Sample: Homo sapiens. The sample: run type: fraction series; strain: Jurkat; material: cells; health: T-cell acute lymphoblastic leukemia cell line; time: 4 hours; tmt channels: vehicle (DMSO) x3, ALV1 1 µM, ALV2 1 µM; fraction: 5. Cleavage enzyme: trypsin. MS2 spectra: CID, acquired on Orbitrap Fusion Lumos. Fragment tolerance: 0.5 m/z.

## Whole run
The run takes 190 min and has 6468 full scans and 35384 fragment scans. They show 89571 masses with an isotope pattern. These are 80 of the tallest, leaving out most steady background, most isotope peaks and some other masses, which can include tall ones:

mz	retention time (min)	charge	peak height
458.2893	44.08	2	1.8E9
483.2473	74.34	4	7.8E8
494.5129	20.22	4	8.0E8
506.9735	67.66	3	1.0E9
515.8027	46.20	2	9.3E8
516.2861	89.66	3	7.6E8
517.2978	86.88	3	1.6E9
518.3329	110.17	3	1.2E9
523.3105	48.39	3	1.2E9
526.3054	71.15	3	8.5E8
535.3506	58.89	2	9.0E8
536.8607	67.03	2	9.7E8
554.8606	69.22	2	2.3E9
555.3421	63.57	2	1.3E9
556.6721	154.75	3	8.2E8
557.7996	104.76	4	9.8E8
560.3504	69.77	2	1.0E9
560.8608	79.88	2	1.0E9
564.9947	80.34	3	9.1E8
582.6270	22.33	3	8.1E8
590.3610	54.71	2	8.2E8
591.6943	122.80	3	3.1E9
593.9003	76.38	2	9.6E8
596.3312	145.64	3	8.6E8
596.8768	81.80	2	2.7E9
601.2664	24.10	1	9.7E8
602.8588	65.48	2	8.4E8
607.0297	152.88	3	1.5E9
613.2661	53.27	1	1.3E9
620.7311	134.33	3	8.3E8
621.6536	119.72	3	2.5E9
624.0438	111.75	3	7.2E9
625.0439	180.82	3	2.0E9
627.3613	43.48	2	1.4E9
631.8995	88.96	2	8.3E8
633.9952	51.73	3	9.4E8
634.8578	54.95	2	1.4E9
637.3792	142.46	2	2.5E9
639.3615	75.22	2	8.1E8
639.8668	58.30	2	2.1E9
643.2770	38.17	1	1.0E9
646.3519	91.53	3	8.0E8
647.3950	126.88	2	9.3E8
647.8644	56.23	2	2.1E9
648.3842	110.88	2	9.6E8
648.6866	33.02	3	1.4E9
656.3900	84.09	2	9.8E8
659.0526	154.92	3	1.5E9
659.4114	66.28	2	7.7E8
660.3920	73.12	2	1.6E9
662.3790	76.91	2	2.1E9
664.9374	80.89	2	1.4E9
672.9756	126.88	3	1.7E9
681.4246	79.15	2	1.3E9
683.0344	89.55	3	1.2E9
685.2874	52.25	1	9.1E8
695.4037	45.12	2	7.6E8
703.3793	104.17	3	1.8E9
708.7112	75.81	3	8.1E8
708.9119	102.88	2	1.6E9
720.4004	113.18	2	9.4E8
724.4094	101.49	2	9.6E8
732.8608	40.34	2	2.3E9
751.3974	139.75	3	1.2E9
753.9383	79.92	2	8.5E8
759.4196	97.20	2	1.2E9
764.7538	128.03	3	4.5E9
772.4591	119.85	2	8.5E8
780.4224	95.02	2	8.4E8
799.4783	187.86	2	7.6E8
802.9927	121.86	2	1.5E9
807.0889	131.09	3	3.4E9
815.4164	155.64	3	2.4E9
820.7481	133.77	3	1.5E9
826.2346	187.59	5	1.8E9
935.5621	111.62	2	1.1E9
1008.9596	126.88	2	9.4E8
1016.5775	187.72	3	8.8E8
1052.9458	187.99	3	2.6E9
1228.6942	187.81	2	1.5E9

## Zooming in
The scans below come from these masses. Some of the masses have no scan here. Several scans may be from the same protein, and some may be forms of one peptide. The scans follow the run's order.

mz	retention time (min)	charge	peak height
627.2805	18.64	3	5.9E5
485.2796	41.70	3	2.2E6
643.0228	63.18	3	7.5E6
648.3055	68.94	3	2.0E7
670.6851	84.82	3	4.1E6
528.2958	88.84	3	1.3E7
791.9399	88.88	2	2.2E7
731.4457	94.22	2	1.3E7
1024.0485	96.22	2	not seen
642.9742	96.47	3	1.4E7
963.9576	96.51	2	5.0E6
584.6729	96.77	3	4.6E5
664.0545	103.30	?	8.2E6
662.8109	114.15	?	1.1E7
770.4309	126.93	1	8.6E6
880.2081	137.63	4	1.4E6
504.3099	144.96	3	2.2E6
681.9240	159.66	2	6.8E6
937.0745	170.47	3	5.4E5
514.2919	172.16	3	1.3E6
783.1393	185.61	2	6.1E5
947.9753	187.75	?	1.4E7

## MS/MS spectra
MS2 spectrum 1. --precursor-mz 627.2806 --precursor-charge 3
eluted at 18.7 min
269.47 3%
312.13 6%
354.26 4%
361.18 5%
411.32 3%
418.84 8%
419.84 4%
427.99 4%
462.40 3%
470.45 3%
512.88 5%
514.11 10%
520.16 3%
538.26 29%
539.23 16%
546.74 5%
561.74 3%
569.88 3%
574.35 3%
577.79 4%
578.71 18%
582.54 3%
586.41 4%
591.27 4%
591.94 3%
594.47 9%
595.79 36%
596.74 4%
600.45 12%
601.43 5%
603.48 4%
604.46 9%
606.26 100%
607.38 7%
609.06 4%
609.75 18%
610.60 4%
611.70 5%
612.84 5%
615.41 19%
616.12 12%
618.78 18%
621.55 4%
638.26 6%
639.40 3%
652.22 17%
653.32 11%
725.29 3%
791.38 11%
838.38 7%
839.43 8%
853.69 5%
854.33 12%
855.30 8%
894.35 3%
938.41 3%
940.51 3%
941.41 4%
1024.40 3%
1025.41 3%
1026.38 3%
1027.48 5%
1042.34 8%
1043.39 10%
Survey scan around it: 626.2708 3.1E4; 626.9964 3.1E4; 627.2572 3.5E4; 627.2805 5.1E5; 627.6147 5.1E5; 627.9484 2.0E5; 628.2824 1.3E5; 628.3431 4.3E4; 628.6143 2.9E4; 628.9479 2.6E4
Candidate sequences:
- (+229.16)-TC(+57.02)M(+15.99)SESTWNPEHR - 99%
Source protein: DENN domain-containing protein 4C (DENND4C, Q5VZ89)
Assignments: 312.13 = y2 | 538.26 = y4 | 652.22 = y5 | 838.38 = y6 | 514.11 = y8^2 | 578.71 = y9^2 | 638.26 = b3 | 725.29 = b4 | 854.33 = b5 | 941.41 = b6 | 1042.34 = b7 | 1024.40 = b7-H2O | 639.40 = b3 isotope | 855.30 = b5 isotope

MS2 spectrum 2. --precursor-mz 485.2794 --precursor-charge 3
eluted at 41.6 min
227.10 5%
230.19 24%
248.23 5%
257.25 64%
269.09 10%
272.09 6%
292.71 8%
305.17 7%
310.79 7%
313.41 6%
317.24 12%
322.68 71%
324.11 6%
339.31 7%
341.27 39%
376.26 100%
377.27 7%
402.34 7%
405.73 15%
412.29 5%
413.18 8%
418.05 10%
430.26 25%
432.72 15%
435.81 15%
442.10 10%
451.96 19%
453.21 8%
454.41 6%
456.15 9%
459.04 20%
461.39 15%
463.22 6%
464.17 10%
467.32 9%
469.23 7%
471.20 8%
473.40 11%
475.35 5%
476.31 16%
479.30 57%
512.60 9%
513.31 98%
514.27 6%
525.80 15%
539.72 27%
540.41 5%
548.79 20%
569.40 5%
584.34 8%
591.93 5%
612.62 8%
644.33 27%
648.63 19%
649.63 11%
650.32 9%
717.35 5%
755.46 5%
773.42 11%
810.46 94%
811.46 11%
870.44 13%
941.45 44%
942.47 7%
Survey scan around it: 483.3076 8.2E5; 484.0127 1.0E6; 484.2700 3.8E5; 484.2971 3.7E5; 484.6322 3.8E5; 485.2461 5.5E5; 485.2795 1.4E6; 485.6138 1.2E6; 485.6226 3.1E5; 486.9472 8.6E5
Candidate sequences:
- (+229.16)-SIGPPEMHK(+229.16) - 99%
Source protein: Structural maintenance of chromosomes protein 5 (SMC5, Q8IY18)
Assignments: 376.26 = y1 | 513.31 = y2 | 257.25 = y2^2 | 644.33 = y3 | 322.68 = y3^2 | 773.42 = y4 | 870.44 = y5 | 435.81 = y5^2 | 569.40 = y8^2 | 317.24 = b1 | 430.26 = b2 | 584.34 = b4 | 292.71 = b4^2 | 341.27 = b5^2 | 810.46 = b6 | 405.73 = b6^2 | 941.45 = b7 | 471.20 = b7^2 | 539.72 = b8^2 | 475.35 = y6-H2O^2 | 412.29 = b2-H2O | 469.23 = b3-H2O | 402.34 = a2 | 479.30 = prec-H2O^3 | 377.27 = y1 isotope | 514.27 = y2 isotope | 811.46 = b6 isotope | 942.47 = b7 isotope

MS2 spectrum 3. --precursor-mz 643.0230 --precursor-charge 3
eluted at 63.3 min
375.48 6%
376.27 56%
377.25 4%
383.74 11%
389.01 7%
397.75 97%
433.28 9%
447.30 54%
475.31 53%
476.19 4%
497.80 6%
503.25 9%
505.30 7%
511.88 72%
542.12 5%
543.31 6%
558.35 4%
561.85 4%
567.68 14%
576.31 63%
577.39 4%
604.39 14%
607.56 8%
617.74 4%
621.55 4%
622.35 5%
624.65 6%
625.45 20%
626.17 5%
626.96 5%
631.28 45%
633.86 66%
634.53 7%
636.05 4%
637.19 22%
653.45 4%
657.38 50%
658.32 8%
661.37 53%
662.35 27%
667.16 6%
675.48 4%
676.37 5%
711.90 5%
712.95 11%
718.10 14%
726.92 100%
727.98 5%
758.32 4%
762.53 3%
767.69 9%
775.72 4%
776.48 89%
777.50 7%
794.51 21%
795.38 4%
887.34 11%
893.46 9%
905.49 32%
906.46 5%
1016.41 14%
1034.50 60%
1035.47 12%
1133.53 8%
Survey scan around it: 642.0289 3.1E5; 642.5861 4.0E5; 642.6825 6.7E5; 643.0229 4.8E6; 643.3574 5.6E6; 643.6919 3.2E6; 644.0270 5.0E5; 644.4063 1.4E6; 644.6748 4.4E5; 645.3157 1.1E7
Candidate sequences:
- (+229.16)-LSLNHVEEDGEVK(+229.16) - 99%
Source protein: BEN domain-containing protein 5 (BEND5, Q7L4P6)
Assignments: 376.27 = y1 | 475.31 = y2 | 604.39 = y3 | 661.37 = y4 | 776.48 = y5 | 905.49 = y6 | 1034.50 = y7 | 1133.53 = y8 | 636.05 = y9^2 | 543.31 = b3 | 657.38 = b4 | 794.51 = b5 | 397.75 = b5^2 | 893.46 = b6 | 447.30 = b6^2 | 511.88 = b7^2 | 576.31 = b8^2 | 633.86 = b9^2 | 726.92 = b11^2 | 758.32 = y5-H2O | 718.10 = b11-H2O^2 | 503.25 = b7-NH3^2 or b7-H2O^2 | 637.19 = prec-H2O^3 | 377.25 = y1 isotope | 476.19 = y2 isotope | 658.32 = b4 isotope | 795.38 = b5 isotope | 906.46 = y6 isotope | 1035.47 = y7 isotope

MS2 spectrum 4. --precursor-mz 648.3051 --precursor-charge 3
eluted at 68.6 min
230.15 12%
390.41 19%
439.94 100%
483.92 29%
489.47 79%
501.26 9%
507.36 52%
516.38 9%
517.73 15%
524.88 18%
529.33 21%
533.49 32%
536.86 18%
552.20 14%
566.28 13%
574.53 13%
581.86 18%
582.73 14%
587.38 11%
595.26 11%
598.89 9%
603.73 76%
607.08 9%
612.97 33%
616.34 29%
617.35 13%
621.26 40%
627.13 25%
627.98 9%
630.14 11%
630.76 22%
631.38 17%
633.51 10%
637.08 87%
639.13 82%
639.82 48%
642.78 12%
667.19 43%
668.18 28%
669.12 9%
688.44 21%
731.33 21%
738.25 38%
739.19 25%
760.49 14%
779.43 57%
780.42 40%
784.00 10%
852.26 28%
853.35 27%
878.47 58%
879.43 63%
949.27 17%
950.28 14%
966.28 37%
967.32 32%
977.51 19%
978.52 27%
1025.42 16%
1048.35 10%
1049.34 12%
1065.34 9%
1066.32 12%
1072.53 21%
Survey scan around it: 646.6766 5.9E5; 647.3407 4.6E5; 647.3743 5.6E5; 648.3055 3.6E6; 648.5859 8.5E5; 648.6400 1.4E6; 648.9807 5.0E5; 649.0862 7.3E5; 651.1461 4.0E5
Candidate sequences:
- (+229.16)-DLSAYVVNNADDM(+15.99)DR - 99%
Source protein: Kinesin-like protein KIF3A (KIF3A, Q9Y496)
Assignments: 552.20 = y4 | 667.19 = y5 | 738.25 = y6 | 852.26 = y7 | 966.28 = y8 | 483.92 = y8^2 | 1065.34 = y9 | 533.49 = y9^2 | 616.34 = b4 | 779.43 = b5 | 878.47 = b6 | 977.51 = b7 | 489.47 = b7^2 | 603.73 = b9^2 | 639.13 = b10^2 | 949.27 = y8-NH3 | 1048.35 = y9-NH3 | 617.35 = b4 isotope

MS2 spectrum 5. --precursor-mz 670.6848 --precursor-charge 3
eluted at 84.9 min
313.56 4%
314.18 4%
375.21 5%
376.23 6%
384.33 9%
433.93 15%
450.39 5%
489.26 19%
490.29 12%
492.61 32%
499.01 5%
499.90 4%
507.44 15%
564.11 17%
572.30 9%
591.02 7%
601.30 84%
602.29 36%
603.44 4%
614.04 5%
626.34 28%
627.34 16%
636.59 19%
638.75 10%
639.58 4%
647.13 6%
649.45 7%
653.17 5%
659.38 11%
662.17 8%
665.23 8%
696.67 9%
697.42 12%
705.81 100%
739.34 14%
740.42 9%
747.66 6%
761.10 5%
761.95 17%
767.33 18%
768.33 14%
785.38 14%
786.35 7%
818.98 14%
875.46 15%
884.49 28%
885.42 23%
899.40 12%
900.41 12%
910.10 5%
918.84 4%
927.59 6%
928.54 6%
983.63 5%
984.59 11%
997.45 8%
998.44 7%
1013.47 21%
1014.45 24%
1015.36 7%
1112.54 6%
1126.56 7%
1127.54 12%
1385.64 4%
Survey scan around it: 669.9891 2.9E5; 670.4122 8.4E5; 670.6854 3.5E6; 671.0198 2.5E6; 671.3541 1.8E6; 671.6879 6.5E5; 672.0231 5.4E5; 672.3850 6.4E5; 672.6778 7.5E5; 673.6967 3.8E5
Candidate sequences:
- (+229.16)-ANADPSVINC(+57.02)LHNLSR - 99%
Source protein: GATOR1 complex protein NPRL3 (NPRL3, Q12980)
Assignments: 375.21 = y3 | 489.26 = y4 | 626.34 = y5 | 313.56 = y5^2 | 739.34 = y6 | 899.40 = y7 | 450.39 = y7^2 | 1013.47 = y8 | 507.44 = y8^2 | 1126.56 = y9 | 564.11 = y9^2 | 705.81 = y12^2 | 601.30 = b4 | 785.38 = b6 | 884.49 = b7 | 997.45 = b8 | 636.59 = b10^2 | 767.33 = b6-H2O | 602.29 = b4 isotope | 740.42 = y6 isotope | 786.35 = b6 isotope

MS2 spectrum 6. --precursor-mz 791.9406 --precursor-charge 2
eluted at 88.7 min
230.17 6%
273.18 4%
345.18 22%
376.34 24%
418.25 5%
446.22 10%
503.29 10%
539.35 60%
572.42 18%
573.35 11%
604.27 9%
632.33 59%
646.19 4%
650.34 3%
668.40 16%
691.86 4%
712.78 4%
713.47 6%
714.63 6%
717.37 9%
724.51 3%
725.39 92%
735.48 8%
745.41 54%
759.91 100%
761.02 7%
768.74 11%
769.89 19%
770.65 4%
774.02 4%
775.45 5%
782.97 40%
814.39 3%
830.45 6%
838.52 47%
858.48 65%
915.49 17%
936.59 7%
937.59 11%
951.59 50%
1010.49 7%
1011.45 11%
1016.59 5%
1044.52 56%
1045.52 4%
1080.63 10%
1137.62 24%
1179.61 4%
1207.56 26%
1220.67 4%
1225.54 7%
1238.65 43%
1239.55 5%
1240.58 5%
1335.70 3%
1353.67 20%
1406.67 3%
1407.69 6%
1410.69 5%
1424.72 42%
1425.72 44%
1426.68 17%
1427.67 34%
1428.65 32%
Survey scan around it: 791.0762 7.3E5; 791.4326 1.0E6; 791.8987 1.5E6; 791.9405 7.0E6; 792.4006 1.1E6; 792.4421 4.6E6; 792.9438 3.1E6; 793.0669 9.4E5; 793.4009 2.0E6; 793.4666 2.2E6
Candidate sequences:
- (+229.16)-DTGELLGEYK(+229.16) - 99%
Source protein: WD repeat domain-containing protein 83 (WDR83, Q9BRX9)
Assignments: 376.34 = y1 | 539.35 = y2 | 668.40 = y3 | 725.39 = y4 | 838.52 = y5 | 951.59 = y6 | 1080.63 = y7 | 1137.62 = y8 | 1238.65 = y9 | 345.18 = b1 | 446.22 = b2 | 503.29 = b3 | 632.33 = b4 | 745.41 = b5 | 858.48 = b6 | 915.49 = b7 | 1044.52 = b8 | 1207.56 = b9 | 650.34 = y3-H2O | 1220.67 = y9-H2O | 418.25 = a2 | 604.27 = a4 | 717.37 = a5 | 830.45 = a6 | 1016.59 = a8 | 1179.61 = a9 | 782.97 = prec-H2O^2 | 1045.52 = b8 isotope | 1239.55 = y9 isotope

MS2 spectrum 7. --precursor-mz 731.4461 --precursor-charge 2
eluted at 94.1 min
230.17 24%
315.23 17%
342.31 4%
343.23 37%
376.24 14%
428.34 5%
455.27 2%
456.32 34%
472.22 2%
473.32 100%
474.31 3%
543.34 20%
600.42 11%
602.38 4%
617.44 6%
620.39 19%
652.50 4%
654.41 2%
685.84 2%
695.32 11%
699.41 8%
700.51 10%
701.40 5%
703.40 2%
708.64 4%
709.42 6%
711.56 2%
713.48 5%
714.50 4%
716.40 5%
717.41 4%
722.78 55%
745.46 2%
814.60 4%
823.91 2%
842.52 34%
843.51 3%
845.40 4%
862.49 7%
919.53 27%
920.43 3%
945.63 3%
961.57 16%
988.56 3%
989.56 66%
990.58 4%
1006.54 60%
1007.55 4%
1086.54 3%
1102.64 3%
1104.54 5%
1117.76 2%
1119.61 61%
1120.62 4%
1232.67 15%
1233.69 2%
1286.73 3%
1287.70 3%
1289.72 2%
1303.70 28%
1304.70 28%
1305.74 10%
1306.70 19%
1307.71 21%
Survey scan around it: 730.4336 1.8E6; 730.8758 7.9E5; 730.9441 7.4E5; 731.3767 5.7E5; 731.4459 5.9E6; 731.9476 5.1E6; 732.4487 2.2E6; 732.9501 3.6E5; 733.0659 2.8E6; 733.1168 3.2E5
Candidate sequences: unassigned

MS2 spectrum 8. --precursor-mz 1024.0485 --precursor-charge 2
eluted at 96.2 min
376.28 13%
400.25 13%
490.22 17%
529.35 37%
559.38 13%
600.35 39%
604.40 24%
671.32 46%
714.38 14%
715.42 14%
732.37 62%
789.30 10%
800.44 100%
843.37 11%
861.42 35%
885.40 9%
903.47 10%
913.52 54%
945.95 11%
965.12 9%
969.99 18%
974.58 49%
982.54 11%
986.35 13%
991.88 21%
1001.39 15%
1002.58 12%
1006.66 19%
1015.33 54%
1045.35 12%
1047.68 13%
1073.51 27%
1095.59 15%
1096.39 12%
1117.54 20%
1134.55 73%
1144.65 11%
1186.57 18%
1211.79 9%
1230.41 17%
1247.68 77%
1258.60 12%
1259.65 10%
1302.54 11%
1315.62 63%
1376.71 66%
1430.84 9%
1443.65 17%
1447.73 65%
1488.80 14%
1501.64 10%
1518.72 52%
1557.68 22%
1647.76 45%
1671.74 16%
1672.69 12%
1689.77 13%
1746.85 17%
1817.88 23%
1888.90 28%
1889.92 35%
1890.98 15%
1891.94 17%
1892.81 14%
Candidate sequences:
- (+229.16)-AVEAAELC(+57.02)LEQNNK(+229.16) - 99%
Source protein: Uroporphyrinogen-III synthase (Mgu, P10746)
Assignments: 376.28 = y1 | 490.22 = y2 | 604.40 = y3 | 732.37 = y4 | 861.42 = y5 | 974.58 = y6 | 1134.55 = y7 | 1247.68 = y8 | 1376.71 = y9 | 1447.73 = y10 | 1518.72 = y11 | 1647.76 = y12 | 1746.85 = y13 | 400.25 = b2 | 529.35 = b3 | 600.35 = b4 | 671.32 = b5 | 800.44 = b6 | 913.52 = b7 | 1073.51 = b8 | 1186.57 = b9 | 1315.62 = b10 | 1443.65 = b11 | 1557.68 = b12 | 1671.74 = b13 | 714.38 = y4-H2O | 843.37 = y5-H2O | 1117.54 = y7-NH3 | 1501.64 = y11-NH3 | 1015.33 = prec-H2O^2 | 1672.69 = b13 isotope

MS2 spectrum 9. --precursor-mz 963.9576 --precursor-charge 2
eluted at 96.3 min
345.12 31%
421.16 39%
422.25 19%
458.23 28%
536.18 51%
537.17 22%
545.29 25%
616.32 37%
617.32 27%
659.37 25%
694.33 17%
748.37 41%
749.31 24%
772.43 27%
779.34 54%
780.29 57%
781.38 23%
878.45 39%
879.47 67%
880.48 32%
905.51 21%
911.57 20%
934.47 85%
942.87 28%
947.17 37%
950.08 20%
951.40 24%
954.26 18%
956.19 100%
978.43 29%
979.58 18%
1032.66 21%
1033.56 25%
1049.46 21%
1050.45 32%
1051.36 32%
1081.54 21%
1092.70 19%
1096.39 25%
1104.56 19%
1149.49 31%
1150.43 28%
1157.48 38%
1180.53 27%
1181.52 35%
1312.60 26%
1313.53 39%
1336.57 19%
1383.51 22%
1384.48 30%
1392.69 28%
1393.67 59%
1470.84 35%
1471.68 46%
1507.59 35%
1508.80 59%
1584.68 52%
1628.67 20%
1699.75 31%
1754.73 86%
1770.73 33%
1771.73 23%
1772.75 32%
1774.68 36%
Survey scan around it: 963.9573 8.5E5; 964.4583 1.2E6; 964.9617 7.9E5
Compared with scan 4, this peptide measures about 15.99 Da lighter. Shared peaks include scan 4's b4, b5 and b6. Shifted by that mass: that scan's y4 to 536.18, y9 to 1049.46.
Candidate sequences:
- (+229.16)-DLSAYVVNNADDMDR - 90%
Source protein: Kinesin-like protein KIF3A (KIF3A, Q9Y496)
Assignments: 421.16 = y3 | 536.18 = y4 | 1049.46 = y9 | 345.12 = b1 | 458.23 = b2 | 545.29 = b3 | 616.32 = b4 | 779.34 = b5 | 878.45 = b6 | 537.17 = y4 isotope

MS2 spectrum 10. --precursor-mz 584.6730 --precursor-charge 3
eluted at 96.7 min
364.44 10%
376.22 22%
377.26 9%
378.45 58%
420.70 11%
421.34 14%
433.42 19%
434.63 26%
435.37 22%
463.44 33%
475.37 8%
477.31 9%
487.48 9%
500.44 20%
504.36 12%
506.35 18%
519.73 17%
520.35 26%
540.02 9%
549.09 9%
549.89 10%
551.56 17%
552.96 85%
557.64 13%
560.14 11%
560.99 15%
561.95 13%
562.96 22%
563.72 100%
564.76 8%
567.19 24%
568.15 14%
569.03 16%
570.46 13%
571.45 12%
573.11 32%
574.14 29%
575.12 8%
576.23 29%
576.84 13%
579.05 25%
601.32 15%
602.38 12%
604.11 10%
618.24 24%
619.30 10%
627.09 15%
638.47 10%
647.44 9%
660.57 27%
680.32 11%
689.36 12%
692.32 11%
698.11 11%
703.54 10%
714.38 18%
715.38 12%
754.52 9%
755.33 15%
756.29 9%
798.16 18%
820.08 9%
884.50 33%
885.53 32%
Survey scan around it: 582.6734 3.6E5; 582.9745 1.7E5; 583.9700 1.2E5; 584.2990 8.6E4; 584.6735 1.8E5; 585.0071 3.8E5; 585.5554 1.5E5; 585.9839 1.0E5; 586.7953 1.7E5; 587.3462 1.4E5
Candidate sequences:
- (+229.16)-QLM(+15.99)HLGLLTPVER - 95%
Source protein: DENN domain-containing protein 4C (DENND4C, Q5VZ89)
Assignments: 500.44 = y4 | 601.32 = y5 | 714.38 = y6 | 884.50 = y8 | 698.11 = y12^2 | 618.24 = b3 | 755.33 = b4 | 378.45 = b4^2 | 463.44 = b6^2 | 519.73 = b7^2 | 627.09 = b9^2 | 619.30 = b3 isotope | 756.29 = b4 isotope

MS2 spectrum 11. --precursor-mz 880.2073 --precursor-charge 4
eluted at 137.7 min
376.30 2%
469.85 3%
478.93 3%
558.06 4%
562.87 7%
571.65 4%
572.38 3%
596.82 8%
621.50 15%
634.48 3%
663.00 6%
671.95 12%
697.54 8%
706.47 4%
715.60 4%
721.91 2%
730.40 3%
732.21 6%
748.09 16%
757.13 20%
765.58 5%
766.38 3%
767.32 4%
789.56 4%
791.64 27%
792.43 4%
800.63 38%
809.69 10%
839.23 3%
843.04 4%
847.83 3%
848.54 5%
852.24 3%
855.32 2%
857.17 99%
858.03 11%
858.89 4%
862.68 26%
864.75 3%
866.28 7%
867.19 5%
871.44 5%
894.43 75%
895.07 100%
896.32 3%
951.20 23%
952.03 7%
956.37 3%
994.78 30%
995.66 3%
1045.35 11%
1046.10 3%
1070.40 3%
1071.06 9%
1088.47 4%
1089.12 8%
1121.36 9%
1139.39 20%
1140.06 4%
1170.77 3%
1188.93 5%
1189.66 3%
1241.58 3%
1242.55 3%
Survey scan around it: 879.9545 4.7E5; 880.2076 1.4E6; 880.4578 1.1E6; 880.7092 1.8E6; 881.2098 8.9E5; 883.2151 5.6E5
Candidate sequences:
- (+229.16)-HLC(+57.02)TNTWVTSTSIPIDTDEERPVM(+15.99)LK(+229.16) - 99%
Source protein: Inositol 1,4,5-trisphosphate-gated calcium channel ITPR2 (ITPR2, Q14571)
Assignments: 376.30 = y1 | 894.43 = y13^2 | 951.20 = y14^2 | 994.78 = y15^2 | 1045.35 = y16^2 | 1139.39 = y18^2 | 855.32 = b5 | 956.37 = b6 | 1241.58 = b8 | 621.50 = b8^2 | 671.95 = b9^2 | 809.69 = b12^2 | 800.63 = b12-H2O^2 | 857.17 = b13-H2O^2 | 1242.55 = b8 isotope

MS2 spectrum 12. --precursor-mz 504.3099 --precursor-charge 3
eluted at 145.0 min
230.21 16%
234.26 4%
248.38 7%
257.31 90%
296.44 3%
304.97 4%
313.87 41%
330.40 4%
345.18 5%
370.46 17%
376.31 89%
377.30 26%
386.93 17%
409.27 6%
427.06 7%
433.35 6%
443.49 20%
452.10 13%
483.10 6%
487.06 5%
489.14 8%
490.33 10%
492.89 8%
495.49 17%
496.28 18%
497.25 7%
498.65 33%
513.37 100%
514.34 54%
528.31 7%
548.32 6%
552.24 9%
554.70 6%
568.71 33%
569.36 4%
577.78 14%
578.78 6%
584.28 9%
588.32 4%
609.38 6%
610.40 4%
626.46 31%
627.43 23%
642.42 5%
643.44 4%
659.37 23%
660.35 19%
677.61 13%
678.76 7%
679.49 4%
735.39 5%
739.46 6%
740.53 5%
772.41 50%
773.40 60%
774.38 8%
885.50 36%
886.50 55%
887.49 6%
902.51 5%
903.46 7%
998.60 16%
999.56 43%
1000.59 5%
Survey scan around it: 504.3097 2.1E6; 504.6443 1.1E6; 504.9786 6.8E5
Candidate sequences:
- (+229.16)-DWGALLLHK(+229.16) - 99%
Source protein: BEN domain-containing protein 5 (BEND5, Q7L4P6)
Assignments: 376.31 = y1 | 513.37 = y2 | 257.31 = y2^2 | 626.46 = y3 | 313.87 = y3^2 | 739.46 = y4 | 370.46 = y4^2 | 427.06 = y5^2 | 584.28 = y8^2 | 345.18 = b1 | 588.32 = b3 | 659.37 = b4 | 772.41 = b5 | 386.93 = b5^2 | 885.50 = b6 | 443.49 = b6^2 | 998.60 = b7 | 568.71 = b8^2 | 496.28 = y2-NH3 | 609.38 = y3-NH3 | 498.65 = prec-H2O^3 | 377.30 = y1 isotope | 497.25 = y2-NH3 isotope

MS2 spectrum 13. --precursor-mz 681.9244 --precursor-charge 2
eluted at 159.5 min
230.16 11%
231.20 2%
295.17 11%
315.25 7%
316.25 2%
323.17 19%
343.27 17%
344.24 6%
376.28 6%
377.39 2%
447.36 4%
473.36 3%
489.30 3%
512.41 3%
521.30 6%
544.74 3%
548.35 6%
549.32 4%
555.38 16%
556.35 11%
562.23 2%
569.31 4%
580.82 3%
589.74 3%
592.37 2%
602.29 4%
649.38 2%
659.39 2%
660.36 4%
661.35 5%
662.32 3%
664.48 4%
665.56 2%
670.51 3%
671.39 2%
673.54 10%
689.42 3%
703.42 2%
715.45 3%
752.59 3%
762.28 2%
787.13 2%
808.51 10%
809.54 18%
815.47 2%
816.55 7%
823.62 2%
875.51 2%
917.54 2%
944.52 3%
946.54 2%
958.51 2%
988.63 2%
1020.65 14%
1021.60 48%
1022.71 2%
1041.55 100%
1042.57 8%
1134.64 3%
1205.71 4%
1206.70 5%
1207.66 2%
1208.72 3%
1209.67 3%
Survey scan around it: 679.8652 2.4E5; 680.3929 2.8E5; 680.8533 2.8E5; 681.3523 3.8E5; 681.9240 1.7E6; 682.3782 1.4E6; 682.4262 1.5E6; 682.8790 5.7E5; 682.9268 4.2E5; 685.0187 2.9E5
Candidate sequences:
- (+229.16)-LPDFLTAK(+229.16) - 99%
Source protein: Apoptosis inhibitor 5 (API5, Q9BZZ5)
Assignments: 376.28 = y1 | 447.36 = y2 | 548.35 = y3 | 808.51 = y5 | 1020.65 = y7 | 343.27 = b1 | 555.38 = b3 | 815.47 = b5 | 315.25 = a1 | 377.39 = y1 isotope

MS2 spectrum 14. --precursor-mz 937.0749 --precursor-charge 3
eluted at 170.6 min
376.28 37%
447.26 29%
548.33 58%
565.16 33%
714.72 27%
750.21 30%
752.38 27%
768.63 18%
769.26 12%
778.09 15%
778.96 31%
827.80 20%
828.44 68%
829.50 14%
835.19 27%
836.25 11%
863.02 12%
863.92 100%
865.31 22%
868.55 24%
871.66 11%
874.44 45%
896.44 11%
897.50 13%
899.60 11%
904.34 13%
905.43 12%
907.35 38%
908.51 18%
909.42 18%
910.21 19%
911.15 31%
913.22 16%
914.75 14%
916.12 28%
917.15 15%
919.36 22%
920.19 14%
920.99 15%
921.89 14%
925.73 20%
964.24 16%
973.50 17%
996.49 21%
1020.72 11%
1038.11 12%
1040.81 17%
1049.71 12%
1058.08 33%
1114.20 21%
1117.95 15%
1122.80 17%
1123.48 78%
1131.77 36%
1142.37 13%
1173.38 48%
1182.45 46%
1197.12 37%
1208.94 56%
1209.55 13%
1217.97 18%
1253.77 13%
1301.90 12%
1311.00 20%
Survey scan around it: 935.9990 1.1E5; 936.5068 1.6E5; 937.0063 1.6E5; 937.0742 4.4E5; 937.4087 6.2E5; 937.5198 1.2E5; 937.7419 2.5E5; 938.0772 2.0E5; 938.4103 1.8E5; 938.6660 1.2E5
Candidate sequences:
- (+42.01)-M(+15.99)NNFGNEEFDC(+57.02)HFLDEGFTAK(+229.16) - 99%
Source protein: Ornithine decarboxylase (ODC1, P11926)
Assignments: 376.28 = y1 | 447.26 = y2 | 548.33 = y3 | 752.38 = y5 | 996.49 = y7 | 835.19 = y12^2 | 1123.48 = y17^2 | 1253.77 = y19^2 | 874.44 = y20^3 | 565.16 = b4 | 865.31 = b7 | 907.35 = b14^2 | 1058.08 = b17^2 | 1131.77 = b18^2 | 1182.45 = b19^2 | 1217.97 = b20^2

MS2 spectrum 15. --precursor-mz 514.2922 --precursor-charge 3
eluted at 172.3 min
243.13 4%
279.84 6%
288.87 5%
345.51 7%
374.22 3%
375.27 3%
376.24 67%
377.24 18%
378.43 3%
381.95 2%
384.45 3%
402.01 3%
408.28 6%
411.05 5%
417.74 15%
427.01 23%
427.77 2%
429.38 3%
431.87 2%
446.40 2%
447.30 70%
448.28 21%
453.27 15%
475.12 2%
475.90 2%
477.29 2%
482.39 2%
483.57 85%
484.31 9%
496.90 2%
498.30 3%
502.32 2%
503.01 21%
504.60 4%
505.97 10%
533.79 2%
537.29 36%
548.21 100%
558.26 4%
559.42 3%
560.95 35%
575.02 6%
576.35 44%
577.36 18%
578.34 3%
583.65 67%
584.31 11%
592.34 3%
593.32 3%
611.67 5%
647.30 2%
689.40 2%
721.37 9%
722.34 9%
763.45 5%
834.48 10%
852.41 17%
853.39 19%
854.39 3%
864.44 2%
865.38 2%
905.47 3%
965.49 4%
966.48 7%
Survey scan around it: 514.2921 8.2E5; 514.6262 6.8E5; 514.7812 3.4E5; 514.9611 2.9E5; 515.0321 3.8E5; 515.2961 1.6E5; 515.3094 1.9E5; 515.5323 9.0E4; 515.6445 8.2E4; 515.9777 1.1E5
Candidate sequences:
- HLDLIEMLEAK(+229.16) - 99%
Source protein: Structural maintenance of chromosomes protein 5 (SMC5, Q8IY18)
Assignments: 376.24 = y1 | 447.30 = y2 | 576.35 = y3 | 689.40 = y4 | 592.34 = b5 | 721.37 = b6 | 852.41 = b7 | 427.01 = b7^2 | 965.49 = b8 | 483.57 = b8^2 | 548.21 = b9^2 | 583.65 = b10^2 | 834.48 = b7-H2O | 417.74 = b7-H2O^2 | 377.24 = y1 isotope | 448.28 = y2 isotope | 577.36 = y3 isotope

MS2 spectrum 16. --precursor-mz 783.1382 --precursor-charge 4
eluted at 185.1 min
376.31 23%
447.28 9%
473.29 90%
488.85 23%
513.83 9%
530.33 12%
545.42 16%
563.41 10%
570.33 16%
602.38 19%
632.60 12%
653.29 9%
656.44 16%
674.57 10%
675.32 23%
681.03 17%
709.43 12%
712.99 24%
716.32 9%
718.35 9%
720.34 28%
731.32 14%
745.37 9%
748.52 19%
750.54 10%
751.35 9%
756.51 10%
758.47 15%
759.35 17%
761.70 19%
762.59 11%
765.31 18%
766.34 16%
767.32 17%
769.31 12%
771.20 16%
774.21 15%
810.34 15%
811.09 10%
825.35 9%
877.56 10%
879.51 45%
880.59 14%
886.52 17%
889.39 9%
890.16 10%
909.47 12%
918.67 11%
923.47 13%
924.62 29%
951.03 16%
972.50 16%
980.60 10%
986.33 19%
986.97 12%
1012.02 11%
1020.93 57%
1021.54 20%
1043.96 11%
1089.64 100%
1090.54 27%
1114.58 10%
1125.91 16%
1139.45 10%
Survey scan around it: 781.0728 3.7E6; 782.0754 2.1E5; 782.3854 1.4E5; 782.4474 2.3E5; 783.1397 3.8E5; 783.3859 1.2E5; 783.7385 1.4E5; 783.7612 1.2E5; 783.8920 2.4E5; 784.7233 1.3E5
Candidate sequences:
- (+229.16)-LLEYMPLPPEEAEN(+0.98)GENAGNEEPK(+229.16) - 45%
- (+229.16)-LLEYMPLPPEEAENGEN(+0.98)AGNEEPK(+229.16) - 30%
- (+229.16)-LLEYMPLPPEEAENGENAGN(+0.98)EEPK(+229.16) - 5%
Positional isomers that this scan does not fully resolve.
Source protein: Apoptosis inhibitor 5 (API5, Q9BZZ5)
Assignments (first sequence): 376.31 = y1 | 473.29 = y2 | 602.38 = y3 | 759.35 = y12^2 | 972.50 = y16^2 | 1020.93 = y17^2 | 748.52 = b4 | 879.51 = b5 | 1089.64 = b7 | 1114.58 = b18^2 | 880.59 = b5 isotope | 1090.54 = b7 isotope

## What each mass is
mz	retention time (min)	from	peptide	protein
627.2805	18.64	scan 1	(+229.16)-TC(+57.02)M(+15.99)SESTWNPEHR	DENND4C
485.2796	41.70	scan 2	(+229.16)-SIGPPEMHK(+229.16)	SMC5
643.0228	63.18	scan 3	(+229.16)-LSLNHVEEDGEVK(+229.16)	BEND5
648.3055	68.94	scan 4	(+229.16)-DLSAYVVNNADDM(+15.99)DR	KIF3A
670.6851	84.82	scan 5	(+229.16)-ANADPSVINC(+57.02)LHNLSR	NPRL3
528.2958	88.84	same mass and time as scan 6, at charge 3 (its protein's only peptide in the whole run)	(+229.16)-DTGELLGEYK(+229.16)	WDR83 (rests on one peptide)
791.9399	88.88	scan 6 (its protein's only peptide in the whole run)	(+229.16)-DTGELLGEYK(+229.16)	WDR83 (rests on one peptide)
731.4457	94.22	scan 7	unlabelled	-
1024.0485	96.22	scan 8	(+229.16)-AVEAAELC(+57.02)LEQNNK(+229.16)	Mgu
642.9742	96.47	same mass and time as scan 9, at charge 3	(+229.16)-DLSAYVVNNADDMDR	KIF3A
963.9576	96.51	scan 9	(+229.16)-DLSAYVVNNADDMDR	KIF3A
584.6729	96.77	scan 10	(+229.16)-QLM(+15.99)HLGLLTPVER	DENND4C
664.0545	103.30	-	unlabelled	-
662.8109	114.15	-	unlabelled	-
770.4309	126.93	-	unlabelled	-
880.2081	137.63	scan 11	(+229.16)-HLC(+57.02)TNTWVTSTSIPIDTDEERPVM(+15.99)LK(+229.16)	ITPR2
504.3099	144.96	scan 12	(+229.16)-DWGALLLHK(+229.16)	BEND5
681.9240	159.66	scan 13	(+229.16)-LPDFLTAK(+229.16)	API5
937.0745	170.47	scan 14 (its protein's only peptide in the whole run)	(+42.01)-M(+15.99)NNFGNEEFDC(+57.02)HFLDEGFTAK(+229.16)	ODC1 (rests on one peptide)
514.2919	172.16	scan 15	HLDLIEMLEAK(+229.16)	SMC5
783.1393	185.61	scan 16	(+229.16)-LLEYMPLPPEEAEN(+0.98)GENAGNEEPK(+229.16) (site uncertain)	API5
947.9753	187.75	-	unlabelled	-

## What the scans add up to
- Scans 1 and 10: 2 peptides of DENN domain-containing protein 4C (DENND4C, Q5VZ89). These scans cover residues 288-300 and 1112-1124 of its 1909 residues.
- Scans 2 and 15: 2 peptides of Structural maintenance of chromosomes protein 5 (SMC5, Q8IY18). These scans cover residues 202-210 and 259-269 of its 1101 residues.
- Scans 3 and 12: 2 peptides of BEN domain-containing protein 5 (BEND5, Q7L4P6). These scans cover residues 60-68 and 95-107 of its 421 residues.
- Scans 13 and 16: 2 peptides of Apoptosis inhibitor 5 (API5, Q9BZZ5). These scans cover residues 314-337 and 357-364 of its 524 residues.